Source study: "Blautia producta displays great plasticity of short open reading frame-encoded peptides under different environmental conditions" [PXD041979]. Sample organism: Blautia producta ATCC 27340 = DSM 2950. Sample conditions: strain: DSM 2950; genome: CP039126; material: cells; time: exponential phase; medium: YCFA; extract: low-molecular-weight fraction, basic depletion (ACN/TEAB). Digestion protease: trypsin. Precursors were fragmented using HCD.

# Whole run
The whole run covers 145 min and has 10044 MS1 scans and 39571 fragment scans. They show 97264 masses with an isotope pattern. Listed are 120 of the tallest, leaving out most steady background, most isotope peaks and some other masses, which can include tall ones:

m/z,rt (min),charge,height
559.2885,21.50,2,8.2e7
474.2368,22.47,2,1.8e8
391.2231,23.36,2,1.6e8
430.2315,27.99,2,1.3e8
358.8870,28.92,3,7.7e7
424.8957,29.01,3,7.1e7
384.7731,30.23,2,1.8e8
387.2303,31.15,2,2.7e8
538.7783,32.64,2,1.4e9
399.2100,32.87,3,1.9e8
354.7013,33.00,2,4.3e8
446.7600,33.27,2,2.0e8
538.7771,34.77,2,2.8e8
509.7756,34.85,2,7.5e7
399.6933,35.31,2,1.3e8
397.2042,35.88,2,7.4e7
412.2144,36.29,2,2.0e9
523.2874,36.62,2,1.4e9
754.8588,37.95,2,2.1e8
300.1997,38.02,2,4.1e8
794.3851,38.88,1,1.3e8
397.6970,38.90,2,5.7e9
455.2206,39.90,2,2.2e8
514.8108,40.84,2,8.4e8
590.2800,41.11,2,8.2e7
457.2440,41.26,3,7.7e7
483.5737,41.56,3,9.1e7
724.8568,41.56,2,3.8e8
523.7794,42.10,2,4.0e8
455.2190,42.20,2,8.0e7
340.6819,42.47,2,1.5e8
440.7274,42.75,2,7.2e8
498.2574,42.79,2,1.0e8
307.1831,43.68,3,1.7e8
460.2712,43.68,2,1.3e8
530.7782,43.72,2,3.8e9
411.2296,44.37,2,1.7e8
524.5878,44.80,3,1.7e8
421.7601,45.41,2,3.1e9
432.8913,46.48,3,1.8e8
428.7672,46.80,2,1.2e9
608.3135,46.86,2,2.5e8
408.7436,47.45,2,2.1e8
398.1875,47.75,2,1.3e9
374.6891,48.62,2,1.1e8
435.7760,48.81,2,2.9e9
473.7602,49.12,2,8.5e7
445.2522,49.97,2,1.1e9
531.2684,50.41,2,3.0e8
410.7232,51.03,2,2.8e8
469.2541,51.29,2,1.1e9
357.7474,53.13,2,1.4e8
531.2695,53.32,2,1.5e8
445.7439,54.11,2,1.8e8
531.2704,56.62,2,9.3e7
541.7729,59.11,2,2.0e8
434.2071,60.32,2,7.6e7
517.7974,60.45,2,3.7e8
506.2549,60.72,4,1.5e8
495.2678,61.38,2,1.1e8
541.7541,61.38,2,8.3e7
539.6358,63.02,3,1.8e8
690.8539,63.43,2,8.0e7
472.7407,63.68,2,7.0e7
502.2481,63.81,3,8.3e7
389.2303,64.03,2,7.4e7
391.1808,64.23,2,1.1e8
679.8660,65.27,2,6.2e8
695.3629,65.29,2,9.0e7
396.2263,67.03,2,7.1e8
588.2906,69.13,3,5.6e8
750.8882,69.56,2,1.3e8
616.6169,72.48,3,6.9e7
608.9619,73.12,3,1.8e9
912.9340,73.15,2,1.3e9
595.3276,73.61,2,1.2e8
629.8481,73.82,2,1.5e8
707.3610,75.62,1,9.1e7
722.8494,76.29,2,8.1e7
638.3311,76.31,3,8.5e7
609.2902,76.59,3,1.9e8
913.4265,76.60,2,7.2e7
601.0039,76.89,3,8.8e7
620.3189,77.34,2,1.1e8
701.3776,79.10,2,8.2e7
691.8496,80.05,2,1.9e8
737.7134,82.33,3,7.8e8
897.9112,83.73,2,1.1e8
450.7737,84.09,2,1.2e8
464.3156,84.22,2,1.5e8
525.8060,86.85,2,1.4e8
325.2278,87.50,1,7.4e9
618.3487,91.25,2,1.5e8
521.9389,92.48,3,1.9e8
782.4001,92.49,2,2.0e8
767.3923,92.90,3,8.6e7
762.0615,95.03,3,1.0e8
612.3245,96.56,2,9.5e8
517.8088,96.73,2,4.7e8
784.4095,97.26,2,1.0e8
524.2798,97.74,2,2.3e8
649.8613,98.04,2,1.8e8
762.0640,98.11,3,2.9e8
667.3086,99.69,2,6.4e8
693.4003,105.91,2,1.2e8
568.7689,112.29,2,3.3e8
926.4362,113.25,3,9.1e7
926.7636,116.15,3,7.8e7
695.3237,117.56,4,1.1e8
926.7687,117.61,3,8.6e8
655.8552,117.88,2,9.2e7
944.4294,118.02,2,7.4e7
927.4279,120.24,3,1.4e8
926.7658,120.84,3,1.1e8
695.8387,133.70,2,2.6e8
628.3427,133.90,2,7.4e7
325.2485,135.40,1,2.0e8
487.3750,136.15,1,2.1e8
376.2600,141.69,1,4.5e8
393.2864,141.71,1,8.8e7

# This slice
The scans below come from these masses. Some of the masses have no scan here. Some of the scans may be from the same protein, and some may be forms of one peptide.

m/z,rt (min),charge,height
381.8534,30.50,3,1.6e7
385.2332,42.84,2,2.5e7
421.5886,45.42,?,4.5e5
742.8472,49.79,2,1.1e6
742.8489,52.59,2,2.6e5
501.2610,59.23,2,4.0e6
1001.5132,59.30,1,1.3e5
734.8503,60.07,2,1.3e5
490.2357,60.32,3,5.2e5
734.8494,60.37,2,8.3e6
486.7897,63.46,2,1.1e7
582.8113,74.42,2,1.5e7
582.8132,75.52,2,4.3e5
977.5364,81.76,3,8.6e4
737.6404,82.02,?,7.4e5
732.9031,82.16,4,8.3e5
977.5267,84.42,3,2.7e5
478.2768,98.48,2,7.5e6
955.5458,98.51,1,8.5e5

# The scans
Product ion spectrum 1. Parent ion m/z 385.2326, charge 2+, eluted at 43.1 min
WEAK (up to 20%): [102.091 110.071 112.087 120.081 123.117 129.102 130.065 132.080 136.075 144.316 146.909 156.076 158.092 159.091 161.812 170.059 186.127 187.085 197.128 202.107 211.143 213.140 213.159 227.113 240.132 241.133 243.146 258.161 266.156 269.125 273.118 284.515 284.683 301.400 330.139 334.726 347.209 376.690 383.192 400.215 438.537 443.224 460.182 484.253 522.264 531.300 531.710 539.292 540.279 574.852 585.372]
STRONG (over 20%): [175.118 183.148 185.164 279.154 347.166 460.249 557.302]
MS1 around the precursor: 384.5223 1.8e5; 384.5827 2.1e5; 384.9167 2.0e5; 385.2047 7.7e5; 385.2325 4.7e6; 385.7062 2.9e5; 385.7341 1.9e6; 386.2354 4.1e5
Peak identities:
175.118 → y1 +R
347.166 → y3 +GD
460.249 → y4 +L
557.302 → y5 +P
279.154 → y5^2+
213.159 → b2 +LV
158.092 → y1-NH3
273.118 → y2-NH3
330.139 → y3-NH3
443.224 → y4-NH3
539.292 → y5-H2O
540.279 → y5-NH3
185.164 → a2
183.148 → int(PL-CO)
197.128 → int(VP)
211.143 → int(PL)
383.192 → int(PLGD)
112.087 → Imm-R-NH3
Candidate: LVPLGDR
Posterior probability: 75%
Source protein: Co-chaperonin GroES (groES, A0ABX6JC23), if the peptide is right

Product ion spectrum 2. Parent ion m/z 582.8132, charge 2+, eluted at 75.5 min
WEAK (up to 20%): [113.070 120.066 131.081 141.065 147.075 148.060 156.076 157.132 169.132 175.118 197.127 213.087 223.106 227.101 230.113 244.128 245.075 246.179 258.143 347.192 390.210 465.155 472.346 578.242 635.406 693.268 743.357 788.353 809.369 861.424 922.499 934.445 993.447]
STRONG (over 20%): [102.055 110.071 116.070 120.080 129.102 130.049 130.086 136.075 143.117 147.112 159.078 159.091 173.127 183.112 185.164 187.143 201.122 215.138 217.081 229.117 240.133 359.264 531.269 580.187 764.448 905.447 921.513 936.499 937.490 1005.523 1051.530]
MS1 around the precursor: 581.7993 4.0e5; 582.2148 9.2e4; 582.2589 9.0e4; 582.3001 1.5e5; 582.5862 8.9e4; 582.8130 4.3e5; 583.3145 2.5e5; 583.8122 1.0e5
Peak identities:
147.112 → y1 +K
246.179 → y2 +V
359.264 → y3 +I
472.346 → y4 +I
635.406 → y5 +Y
764.448 → y6 +E
936.499 → y8 +GD
1051.530 → y9 +D
229.117 → b2 +LD
693.268 → b6
129.102 → y1-H2O
130.086 → y1-NH3
201.122 → a2
258.143 → a3
102.055 → Imm-E
136.075 → Imm-Y
Candidate: LDGDEYIIVK
Posterior probability: 99%
Source protein: Co-chaperonin GroES (groES, A0ABX6JC23)

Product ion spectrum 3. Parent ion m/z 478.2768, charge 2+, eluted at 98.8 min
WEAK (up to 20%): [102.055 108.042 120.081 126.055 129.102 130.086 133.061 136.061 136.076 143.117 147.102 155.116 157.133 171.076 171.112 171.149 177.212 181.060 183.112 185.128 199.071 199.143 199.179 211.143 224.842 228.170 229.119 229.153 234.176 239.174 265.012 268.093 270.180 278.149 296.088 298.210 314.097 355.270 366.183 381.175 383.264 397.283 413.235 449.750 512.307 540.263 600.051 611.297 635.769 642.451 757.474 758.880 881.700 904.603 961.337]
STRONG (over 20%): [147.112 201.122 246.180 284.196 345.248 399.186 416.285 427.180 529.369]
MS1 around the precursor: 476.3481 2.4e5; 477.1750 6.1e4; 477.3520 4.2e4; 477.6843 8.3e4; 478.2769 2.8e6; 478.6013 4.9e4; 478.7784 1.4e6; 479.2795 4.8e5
Peak identities:
147.112 → y1 +K
246.180 → y2 +V
345.248 → y3 +V
416.285 → y4 +A
529.369 → y5 +L
642.451 → y6 +I
757.474 → y7 +D
199.071 → b2 +[Gln->pyro-Glu]-QS
314.097 → b3 +D
427.180 → b4 +I
540.263 → b5 +L
611.297 → b6 +A
129.102 → y1-H2O
130.086 → y1-NH3
228.170 → y2-H2O
229.153 → y2-NH3
181.060 → b2-H2O
296.088 → b3-H2O
171.076 → a2
399.186 → a4
143.117 → int(AV-CO)
157.133 → int(LA-CO)
171.112 → int(AV)
171.149 → int(VV-CO)
185.128 → int(LA)
199.143 → int(VV)
201.122 → int(DI-CO)
229.119 → int(DI)
270.180 → int(AVV)
284.196 → int(LAV)
298.210 → int(ILA)
383.264 → int(LAVV)
413.235 → int(DILA)
Candidate: [Gln->pyro-Glu]-QSDILAVVK
Posterior probability: 99%
Source protein: Co-chaperonin GroES (groES, A0ABX6JC23)

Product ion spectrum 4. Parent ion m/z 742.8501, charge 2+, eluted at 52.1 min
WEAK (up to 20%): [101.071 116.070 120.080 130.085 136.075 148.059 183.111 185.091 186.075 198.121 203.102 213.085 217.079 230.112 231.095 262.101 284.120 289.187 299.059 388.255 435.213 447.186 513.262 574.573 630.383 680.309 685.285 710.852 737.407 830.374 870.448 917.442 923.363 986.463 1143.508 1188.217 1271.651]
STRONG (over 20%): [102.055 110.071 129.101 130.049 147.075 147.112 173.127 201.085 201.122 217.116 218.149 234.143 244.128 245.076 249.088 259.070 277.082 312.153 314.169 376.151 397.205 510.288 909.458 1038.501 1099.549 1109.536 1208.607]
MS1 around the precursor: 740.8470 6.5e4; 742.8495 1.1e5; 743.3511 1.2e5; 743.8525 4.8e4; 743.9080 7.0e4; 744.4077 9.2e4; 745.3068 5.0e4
Peak identities:
147.112 → y1 +K
234.143 → y2 +S
397.205 → y3 +Y
510.288 → y4 +I
737.407 → y6 +QV
909.458 → y8 +GD
1038.501 → y9 +E
1109.536 → y10 +A
1208.607 → y11 +V
277.082 → b2 +M[Oxidation]E
376.151 → b3 +V
447.186 → b4 +A
129.101 → y1-H2O
130.085 → y1-NH3
217.116 → y2-NH3
213.085 → b2-CH4SO
259.070 → b2-H2O
312.153 → b3-CH4SO
249.088 → a2
201.085 → int(AE)
101.071 → Imm-Q
102.055 → Imm-E
136.075 → Imm-Y
Candidate: M[Oxidation]EVAEGDQVIYSK
Posterior probability: 99%
Source protein: Co-chaperonin GroES (groES, A0ABX6JC23)

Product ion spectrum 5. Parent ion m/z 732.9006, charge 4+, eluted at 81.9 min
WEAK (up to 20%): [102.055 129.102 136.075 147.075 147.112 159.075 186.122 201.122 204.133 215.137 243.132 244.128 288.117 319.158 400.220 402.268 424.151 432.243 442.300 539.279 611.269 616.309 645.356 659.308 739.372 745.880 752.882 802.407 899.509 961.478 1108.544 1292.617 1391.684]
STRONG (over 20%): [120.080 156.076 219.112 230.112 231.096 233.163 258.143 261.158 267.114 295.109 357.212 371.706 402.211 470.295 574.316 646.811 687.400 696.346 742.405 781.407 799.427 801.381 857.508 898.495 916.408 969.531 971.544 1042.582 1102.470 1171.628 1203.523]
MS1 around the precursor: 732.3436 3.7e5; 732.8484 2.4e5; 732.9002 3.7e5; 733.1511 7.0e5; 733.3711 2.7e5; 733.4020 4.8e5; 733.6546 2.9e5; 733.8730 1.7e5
Peak identities:
147.112 → y1 +K
204.133 → y2 +G
319.158 → y3 +D
432.243 → y4 +I
645.356 → y7 +GGV
742.405 → y8 +P
371.706 → y8^2+
799.427 → y9 +G
400.220 → y9^2+
898.495 → y10 +V
969.531 → y11 +A
258.143 → b3 +SGI
357.212 → b4 +V
470.295 → b5 +L
129.102 → y1-H2O
186.122 → y2-H2O
442.300 → a5
539.279 → int(PGGVID)
102.055 → Imm-E
Candidate: SGIVLPGQAQEKPQQAEVVAVGPGGVIDGK
Posterior probability: 90%
Source protein: Co-chaperonin GroES (groES, A0ABX6JC23)

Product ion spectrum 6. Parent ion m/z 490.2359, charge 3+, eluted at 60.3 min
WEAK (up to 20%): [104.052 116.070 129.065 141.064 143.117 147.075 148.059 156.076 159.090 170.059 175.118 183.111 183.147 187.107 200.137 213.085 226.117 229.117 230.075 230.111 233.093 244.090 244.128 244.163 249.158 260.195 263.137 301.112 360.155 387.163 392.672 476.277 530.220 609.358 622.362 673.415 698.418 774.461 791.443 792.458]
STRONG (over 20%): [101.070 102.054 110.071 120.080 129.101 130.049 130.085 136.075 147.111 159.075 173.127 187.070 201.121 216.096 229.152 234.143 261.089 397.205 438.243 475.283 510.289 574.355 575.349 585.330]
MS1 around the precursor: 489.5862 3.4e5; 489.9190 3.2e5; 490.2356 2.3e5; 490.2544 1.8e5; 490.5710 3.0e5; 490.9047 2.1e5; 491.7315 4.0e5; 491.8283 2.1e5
Against scan 4, the neutral mass is about 16.00 Da lighter. The peaks in common include scan 4's y1, y2, y3 and y4. Shifted by that mass: that scan's b2 to 261.089, b3 to 360.155.
Peak identities:
147.111 → y1 +K
234.143 → y2 +S
397.205 → y3 +Y
510.289 → y4 +I
609.358 → y5 +V
261.089 → b2 +ME
360.155 → b3 +V
129.101 → y1-H2O
130.085 → y1-NH3
233.093 → a2
301.112 → int(GDQ)
101.070 → Imm-Q
102.054 → Imm-E
104.052 → Imm-M
136.075 → Imm-Y
Candidate: MEVAEGDQVIYSK
Posterior probability: 99%
Source protein: Co-chaperonin GroES (groES, A0ABX6JC23)

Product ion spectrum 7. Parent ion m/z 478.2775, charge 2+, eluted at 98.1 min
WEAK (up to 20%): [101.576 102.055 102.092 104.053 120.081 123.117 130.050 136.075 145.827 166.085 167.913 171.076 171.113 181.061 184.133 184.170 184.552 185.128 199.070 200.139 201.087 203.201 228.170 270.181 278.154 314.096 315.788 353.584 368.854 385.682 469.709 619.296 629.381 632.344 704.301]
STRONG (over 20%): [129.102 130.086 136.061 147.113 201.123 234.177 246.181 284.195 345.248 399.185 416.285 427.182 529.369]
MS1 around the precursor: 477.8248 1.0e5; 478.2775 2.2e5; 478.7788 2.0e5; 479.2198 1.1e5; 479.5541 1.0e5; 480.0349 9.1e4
The same precursor as scan 3. Shared peaks include that scan's b2, b3, b4, y1, y2, y3, y4 and y5.
Peak identities:
147.113 → y1 +K
246.181 → y2 +V
345.248 → y3 +V
416.285 → y4 +A
529.369 → y5 +L
199.070 → b2 +[Gln->pyro-Glu]-QS
314.096 → b3 +D
427.182 → b4 +I
129.102 → y1-H2O
130.086 → y1-NH3
228.170 → y2-H2O
181.061 → b2-H2O
171.076 → a2
399.185 → a4
171.113 → int(AV)
185.128 → int(LA)
270.181 → int(AVV)
284.195 → int(LAV)
Candidate: [Gln->pyro-Glu]-QSDILAVVK
Posterior probability: 99%
Source protein: Co-chaperonin GroES (groES, A0ABX6JC23)

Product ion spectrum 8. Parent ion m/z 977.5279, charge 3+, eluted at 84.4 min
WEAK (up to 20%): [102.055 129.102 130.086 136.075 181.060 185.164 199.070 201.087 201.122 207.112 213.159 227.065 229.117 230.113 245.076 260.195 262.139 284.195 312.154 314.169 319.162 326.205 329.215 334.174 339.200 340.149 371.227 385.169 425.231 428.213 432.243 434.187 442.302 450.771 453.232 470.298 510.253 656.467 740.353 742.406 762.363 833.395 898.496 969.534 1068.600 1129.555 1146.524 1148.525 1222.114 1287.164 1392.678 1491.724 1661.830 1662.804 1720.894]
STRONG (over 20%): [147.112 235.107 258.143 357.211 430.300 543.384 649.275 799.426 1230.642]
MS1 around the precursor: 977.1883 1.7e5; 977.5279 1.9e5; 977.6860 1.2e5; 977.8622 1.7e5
Peak identities:
147.112 → y1 +K
319.162 → y3 +DG
432.243 → y4 +I
742.406 → y8
799.426 → y9 +G
898.496 → y10 +V
969.534 → y11 +A
1068.600 → y12 +V
1230.642 → y25^2+
1287.164 → y26^2+ +L
258.143 → b3 +SGI
357.211 → b4 +V
470.298 → b5 +L
129.102 → y1-H2O
130.086 → y1-NH3
1222.114 → y25-NH3^2+
339.200 → b4-H2O
329.215 → a4
442.302 → a5
428.213 → int(QAEV)
102.055 → Imm-E
Candidate: SGIVLPGQAQ[Deamidated]EKPQQAEVVAVGPGGVIDGK at M+1
Posterior probability: 25%
Not ruled out: SGIVLPGQ[Deamidated]AQEKPQQAEVVAVGPGGVIDGK at M+1 (25%); SGIVLPGQAQEKPQQ[Deamidated]AEVVAVGPGGVIDGK at M+1 (20%); SGIVLPGQAQEKPQ[Deamidated]QAEVVAVGPGGVIDGK at M+1 (15%)
Source protein: Co-chaperonin GroES (groES, A0ABX6JC23)

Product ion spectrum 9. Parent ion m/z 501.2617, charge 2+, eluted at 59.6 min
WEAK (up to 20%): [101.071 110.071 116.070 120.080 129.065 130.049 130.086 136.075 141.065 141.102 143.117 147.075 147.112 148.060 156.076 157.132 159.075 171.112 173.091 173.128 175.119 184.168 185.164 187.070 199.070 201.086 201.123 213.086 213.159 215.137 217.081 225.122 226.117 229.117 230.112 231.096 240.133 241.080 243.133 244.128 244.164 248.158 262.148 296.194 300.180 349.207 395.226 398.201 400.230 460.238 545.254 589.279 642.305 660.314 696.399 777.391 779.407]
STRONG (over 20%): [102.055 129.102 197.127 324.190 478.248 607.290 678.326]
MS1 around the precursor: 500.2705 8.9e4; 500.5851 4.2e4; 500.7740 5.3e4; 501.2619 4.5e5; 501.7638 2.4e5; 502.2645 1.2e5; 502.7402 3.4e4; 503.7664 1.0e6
Peak identities:
147.112 → y1 +K
248.158 → y2 +T
349.207 → y3 +T
478.248 → y4 +E
607.290 → y5 +E
678.326 → y6 +A
777.391 → y7 +V
225.122 → b2 +[Gln->pyro-Glu]-QL
324.190 → b3 +V
395.226 → b4 +A
129.102 → y1-H2O
130.086 → y1-NH3
460.238 → y4-H2O
589.279 → y5-H2O
660.314 → y6-H2O
197.127 → a2
296.194 → a3
143.117 → int(VA-CO)
171.112 → int(VA)
173.091 → int(AE-CO)
185.164 → int(LV-CO)
201.086 → int(AE)
213.086 → int(ET-H2O)
213.159 → int(LV)
231.096 → int(ET)
101.071 → Imm-Q
102.055 → Imm-E
Candidate: [Gln->pyro-Glu]-QLVAEETTK
Posterior probability: 99%
Source protein: Co-chaperonin GroES (groES, A0ABX6JC23)

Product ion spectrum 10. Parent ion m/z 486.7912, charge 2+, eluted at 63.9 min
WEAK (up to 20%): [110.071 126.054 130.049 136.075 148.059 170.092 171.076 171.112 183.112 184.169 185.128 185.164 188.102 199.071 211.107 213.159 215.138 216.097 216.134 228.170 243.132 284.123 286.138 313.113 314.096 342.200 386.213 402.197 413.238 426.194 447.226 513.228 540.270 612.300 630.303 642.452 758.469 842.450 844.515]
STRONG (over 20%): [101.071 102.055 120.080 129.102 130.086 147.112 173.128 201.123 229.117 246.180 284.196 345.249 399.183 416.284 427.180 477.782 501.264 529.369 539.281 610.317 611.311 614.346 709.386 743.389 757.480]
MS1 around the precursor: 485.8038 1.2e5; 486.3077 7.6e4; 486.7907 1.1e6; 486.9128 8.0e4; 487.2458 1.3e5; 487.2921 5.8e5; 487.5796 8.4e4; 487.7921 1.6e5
Compared with scan 7, the neutral mass is about 17.03 Da heavier. Shared peaks include that scan's y1, y2, y3, y4 and y5. Moved by the same mass: scan 7's b2 to 216.097.
Peak identities:
147.112 → y1 +K
246.180 → y2 +V
345.249 → y3 +V
416.284 → y4 +A
529.369 → y5 +L
642.452 → y6 +I
757.480 → y7 +D
844.515 → y8 +S
216.097 → b2 +QS
129.102 → y1-H2O
130.086 → y1-NH3
228.170 → y2-H2O
199.071 → b2-NH3
313.113 → b3-H2O
314.096 → b3-NH3
426.194 → b4-H2O
427.180 → b4-NH3
539.281 → b5-H2O
610.317 → b6-H2O
709.386 → b7-H2O
101.071 → a1
188.102 → a2
477.782 → precursor-H2O^2+
171.112 → int(AV)
185.128 → int(LA)
201.123 → int(DI-CO)
229.117 → int(DI)
284.196 → int(LAV)
342.200 → int(DIL)
413.238 → int(DILA)
Candidate: QSDILAVVK
Posterior probability: 99%
Source protein: Co-chaperonin GroES (groES, A0ABX6JC23)

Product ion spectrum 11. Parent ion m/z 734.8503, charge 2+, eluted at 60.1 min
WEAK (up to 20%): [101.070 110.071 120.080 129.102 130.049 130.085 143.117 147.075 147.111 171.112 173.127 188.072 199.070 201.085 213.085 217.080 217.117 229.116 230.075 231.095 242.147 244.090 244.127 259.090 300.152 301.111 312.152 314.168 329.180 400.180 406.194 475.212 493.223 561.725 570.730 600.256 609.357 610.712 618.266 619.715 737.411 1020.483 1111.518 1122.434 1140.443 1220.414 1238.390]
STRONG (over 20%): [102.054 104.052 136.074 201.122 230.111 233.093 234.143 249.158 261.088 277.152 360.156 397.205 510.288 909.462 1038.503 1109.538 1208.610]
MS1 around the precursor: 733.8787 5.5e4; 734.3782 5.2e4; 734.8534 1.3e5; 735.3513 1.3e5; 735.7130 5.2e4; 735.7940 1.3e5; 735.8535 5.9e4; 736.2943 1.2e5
The same neutral mass as scan 6, in a different charge state and at about the same time. Recurring here: that scan's b2, b3, y1, y2, y3, y4 and y5.
Peak identities:
147.111 → y1 +K
234.143 → y2 +S
397.205 → y3 +Y
510.288 → y4 +I
609.357 → y5 +V
737.411 → y6 +Q
909.462 → y8 +GD
1038.503 → y9 +E
1109.538 → y10 +A
1208.610 → y11 +V
261.088 → b2 +ME
360.156 → b3 +V
129.102 → y1-H2O
130.085 → y1-NH3
217.117 → y2-NH3
1020.483 → y9-H2O
233.093 → a2
143.117 → int(VA-CO)
171.112 → int(VA)
201.085 → int(AE)
201.122 → int(EV-CO)
229.116 → int(EV)
244.090 → int(DQ)
249.158 → int(IY-CO)
277.152 → int(IY)
300.152 → int(EVA)
301.111 → int(GDQ)
400.180 → int(GDQV)
101.070 → Imm-Q
102.054 → Imm-E
104.052 → Imm-M
136.074 → Imm-Y
Candidate: MEVAEGDQVIYSK
Posterior probability: 99%
Source protein: Co-chaperonin GroES (groES, A0ABX6JC23)

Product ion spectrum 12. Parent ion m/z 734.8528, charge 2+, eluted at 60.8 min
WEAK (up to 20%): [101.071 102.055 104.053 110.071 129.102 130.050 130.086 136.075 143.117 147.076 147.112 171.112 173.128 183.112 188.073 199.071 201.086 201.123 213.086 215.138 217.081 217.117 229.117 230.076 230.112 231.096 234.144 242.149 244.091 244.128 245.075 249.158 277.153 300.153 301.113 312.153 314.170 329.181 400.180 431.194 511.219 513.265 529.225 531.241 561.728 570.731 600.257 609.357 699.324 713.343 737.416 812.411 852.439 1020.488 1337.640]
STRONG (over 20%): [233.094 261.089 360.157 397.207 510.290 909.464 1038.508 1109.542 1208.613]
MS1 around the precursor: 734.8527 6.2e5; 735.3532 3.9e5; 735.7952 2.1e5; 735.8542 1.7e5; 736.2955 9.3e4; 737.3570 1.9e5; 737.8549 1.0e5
The same precursor as scan 11. The peaks in common include scan 11's y3, y4, y5, y6, y8, y9, y10 and y11.
Peak identities:
147.112 → y1 +K
234.144 → y2 +S
397.207 → y3 +Y
510.290 → y4 +I
609.357 → y5 +V
737.416 → y6 +Q
852.439 → y7 +D
909.464 → y8 +G
1038.508 → y9 +E
1109.542 → y10 +A
1208.613 → y11 +V
261.089 → b2 +ME
360.157 → b3 +V
431.194 → b4 +A
129.102 → y1-H2O
130.086 → y1-NH3
217.117 → y2-NH3
1020.488 → y9-H2O
233.094 → a2
143.117 → int(VA-CO)
171.112 → int(VA)
201.086 → int(AE)
201.123 → int(EV-CO)
229.117 → int(EV)
244.091 → int(DQ)
249.158 → int(IY-CO)
277.153 → int(IY)
300.153 → int(EVA)
301.113 → int(GDQ)
400.180 → int(GDQV)
101.071 → Imm-Q
102.055 → Imm-E
104.053 → Imm-M
136.075 → Imm-Y
Candidate: MEVAEGDQVIYSK
Posterior probability: 99%
Source protein: Co-chaperonin GroES (groES, A0ABX6JC23)

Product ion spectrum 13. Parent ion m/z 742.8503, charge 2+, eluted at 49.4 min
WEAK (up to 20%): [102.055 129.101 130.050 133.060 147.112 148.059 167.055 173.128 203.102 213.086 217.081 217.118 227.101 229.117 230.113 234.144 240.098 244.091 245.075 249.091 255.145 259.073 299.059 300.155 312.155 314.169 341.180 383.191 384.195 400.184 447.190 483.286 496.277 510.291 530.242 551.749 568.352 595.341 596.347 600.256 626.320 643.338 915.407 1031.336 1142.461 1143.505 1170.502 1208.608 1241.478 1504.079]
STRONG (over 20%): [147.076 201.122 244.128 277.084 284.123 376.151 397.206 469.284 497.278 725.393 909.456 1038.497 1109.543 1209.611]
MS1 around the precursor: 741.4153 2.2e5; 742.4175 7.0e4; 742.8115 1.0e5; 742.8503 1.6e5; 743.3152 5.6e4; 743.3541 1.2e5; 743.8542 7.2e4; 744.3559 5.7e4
Same precursor as scan 4, but 3 min earlier. The peaks in common include that scan's y1, y2, y3, y4, y8, y9, y10 and y11.
Peak identities:
147.112 → y1 +K
234.144 → y2 +S
397.206 → y3 +Y
510.291 → y4 +I
909.456 → y8
1038.497 → y9 +E
1109.543 → y10 +A
1208.608 → y11 +V
277.084 → b2 +M[Oxidation]E
376.151 → b3 +V
447.190 → b4 +A
129.101 → y1-H2O
217.118 → y2-NH3
213.086 → b2-CH4SO
259.073 → b2-H2O
312.155 → b3-CH4SO
383.191 → b4-CH4SO
249.091 → a2
300.155 → int(EVA)
102.055 → Imm-E
1209.611 → y11 isotope
Candidate: M[Oxidation]EVAEGDQVIYSK
Posterior probability: 99%
Source protein: Co-chaperonin GroES (groES, A0ABX6JC23)

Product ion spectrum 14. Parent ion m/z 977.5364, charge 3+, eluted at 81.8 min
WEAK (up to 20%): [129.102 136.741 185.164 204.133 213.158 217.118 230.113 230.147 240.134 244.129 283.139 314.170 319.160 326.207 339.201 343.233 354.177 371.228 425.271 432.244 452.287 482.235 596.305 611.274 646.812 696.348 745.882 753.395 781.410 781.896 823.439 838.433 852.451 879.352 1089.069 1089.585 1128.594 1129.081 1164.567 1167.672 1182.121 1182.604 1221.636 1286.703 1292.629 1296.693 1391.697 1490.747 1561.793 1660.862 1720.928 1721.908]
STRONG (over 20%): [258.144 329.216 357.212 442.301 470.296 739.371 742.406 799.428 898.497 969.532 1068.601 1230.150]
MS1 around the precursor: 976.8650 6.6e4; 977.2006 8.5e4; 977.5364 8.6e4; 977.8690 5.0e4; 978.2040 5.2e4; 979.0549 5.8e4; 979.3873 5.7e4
Peak identities:
204.133 → y2 +GK
319.160 → y3 +D
432.244 → y4 +I
742.406 → y8
799.428 → y9 +G
898.497 → y10 +V
969.532 → y11 +A
1068.601 → y12 +V
1167.672 → y13 +V
1720.928 → y18
1089.069 → y22^2+
1230.150 → y25^2+ +PGQ
258.144 → b3 +SGI
357.212 → b4 +V
470.296 → b5 +L
781.410 → b15^2+
129.102 → y1-H2O
852.451 → y18-NH3^2+
1221.636 → y25-NH3^2+
240.134 → b3-H2O
339.201 → b4-H2O
452.287 → b5-H2O
230.147 → a3
329.216 → a4
442.301 → a5
185.164 → int(IV-CO)
213.158 → int(IV)
283.139 → int(PGQ)
354.177 → int(PQQ)
482.235 → int(PGQAQ)
611.274 → int(PGQAQE)
Candidate: SGIVLPGQAQEKPQQAEVVAVGPGGVIDGK at M+2
Posterior probability: 99%
Source protein: Co-chaperonin GroES (groES, A0ABX6JC23)

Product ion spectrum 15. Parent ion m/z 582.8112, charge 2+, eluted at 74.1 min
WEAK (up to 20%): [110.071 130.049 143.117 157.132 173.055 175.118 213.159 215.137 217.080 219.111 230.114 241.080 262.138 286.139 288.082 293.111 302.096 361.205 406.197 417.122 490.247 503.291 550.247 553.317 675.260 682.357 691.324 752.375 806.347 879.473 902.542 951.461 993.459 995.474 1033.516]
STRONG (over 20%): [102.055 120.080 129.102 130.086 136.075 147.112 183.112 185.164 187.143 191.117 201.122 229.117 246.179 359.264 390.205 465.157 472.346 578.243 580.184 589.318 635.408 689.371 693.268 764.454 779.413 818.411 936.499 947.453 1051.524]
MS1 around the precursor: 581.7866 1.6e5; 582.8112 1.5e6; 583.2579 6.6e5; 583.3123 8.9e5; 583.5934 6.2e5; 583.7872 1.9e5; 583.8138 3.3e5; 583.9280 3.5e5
Same precursor as scan 2. The peaks in common include that scan's y1, y2, y3, y4, y5, y6, y8 and y9.
Peak identities:
147.112 → y1 +K
246.179 → y2 +V
359.264 → y3 +I
472.346 → y4 +I
635.408 → y5 +Y
764.454 → y6 +E
879.473 → y7 +D
936.499 → y8 +G
1051.524 → y9 +D
229.117 → b2 +LD
286.139 → b3 +G
693.268 → b6 +DEY
806.347 → b7 +I
129.102 → y1-H2O
130.086 → y1-NH3
1033.516 → y9-H2O
675.260 → b6-H2O
201.122 → a2
173.055 → int(DG)
185.164 → int(IV-CO)
213.159 → int(IV)
288.082 → int(DGD)
293.111 → int(EY)
302.096 → int(GDE)
406.197 → int(EYI)
417.122 → int(DGDE)
465.157 → int(GDEY)
102.055 → Imm-E
136.075 → Imm-Y
Candidate: LDGDEYIIVK
Posterior probability: 99%
Source protein: Co-chaperonin GroES (groES, A0ABX6JC23)

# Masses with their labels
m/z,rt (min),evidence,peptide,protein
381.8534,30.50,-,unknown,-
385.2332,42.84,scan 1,LVPLGDR (uncertain),"groES, if the peptide is right"
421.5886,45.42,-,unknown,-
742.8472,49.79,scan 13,M[Oxidation]EVAEGDQVIYSK,groES
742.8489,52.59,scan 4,M[Oxidation]EVAEGDQVIYSK,groES
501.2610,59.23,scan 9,[Gln->pyro-Glu]-QLVAEETTK,groES
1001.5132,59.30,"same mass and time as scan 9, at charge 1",[Gln->pyro-Glu]-QLVAEETTK,groES
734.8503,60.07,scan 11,MEVAEGDQVIYSK,groES
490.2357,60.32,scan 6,MEVAEGDQVIYSK,groES
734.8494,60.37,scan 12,MEVAEGDQVIYSK,groES
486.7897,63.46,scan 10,QSDILAVVK,groES
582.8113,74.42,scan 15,LDGDEYIIVK,groES
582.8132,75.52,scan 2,LDGDEYIIVK,groES
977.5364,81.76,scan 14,SGIVLPGQAQEKPQQAEVVAVGPGGVIDGK at M+2,groES
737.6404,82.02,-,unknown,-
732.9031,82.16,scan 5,SGIVLPGQAQEKPQQAEVVAVGPGGVIDGK,groES
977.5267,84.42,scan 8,SGIVLPGQAQ[Deamidated]EKPQQAEVVAVGPGGVIDGK at M+1 (uncertain),groES
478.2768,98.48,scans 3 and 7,[Gln->pyro-Glu]-QSDILAVVK,groES
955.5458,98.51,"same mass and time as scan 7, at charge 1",[Gln->pyro-Glu]-QSDILAVVK,groES

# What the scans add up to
- Scans 2, 3, 4, 5, 6, 7, 8, 9, 10, 11, 12, 13, 14 and 15: 5 peptides of Co-chaperonin GroES (groES, A0ABX6JC23). These scans cover residues 14-52, 56-68 and 76-94 of its 94 residues. Scan 1 may belong here too.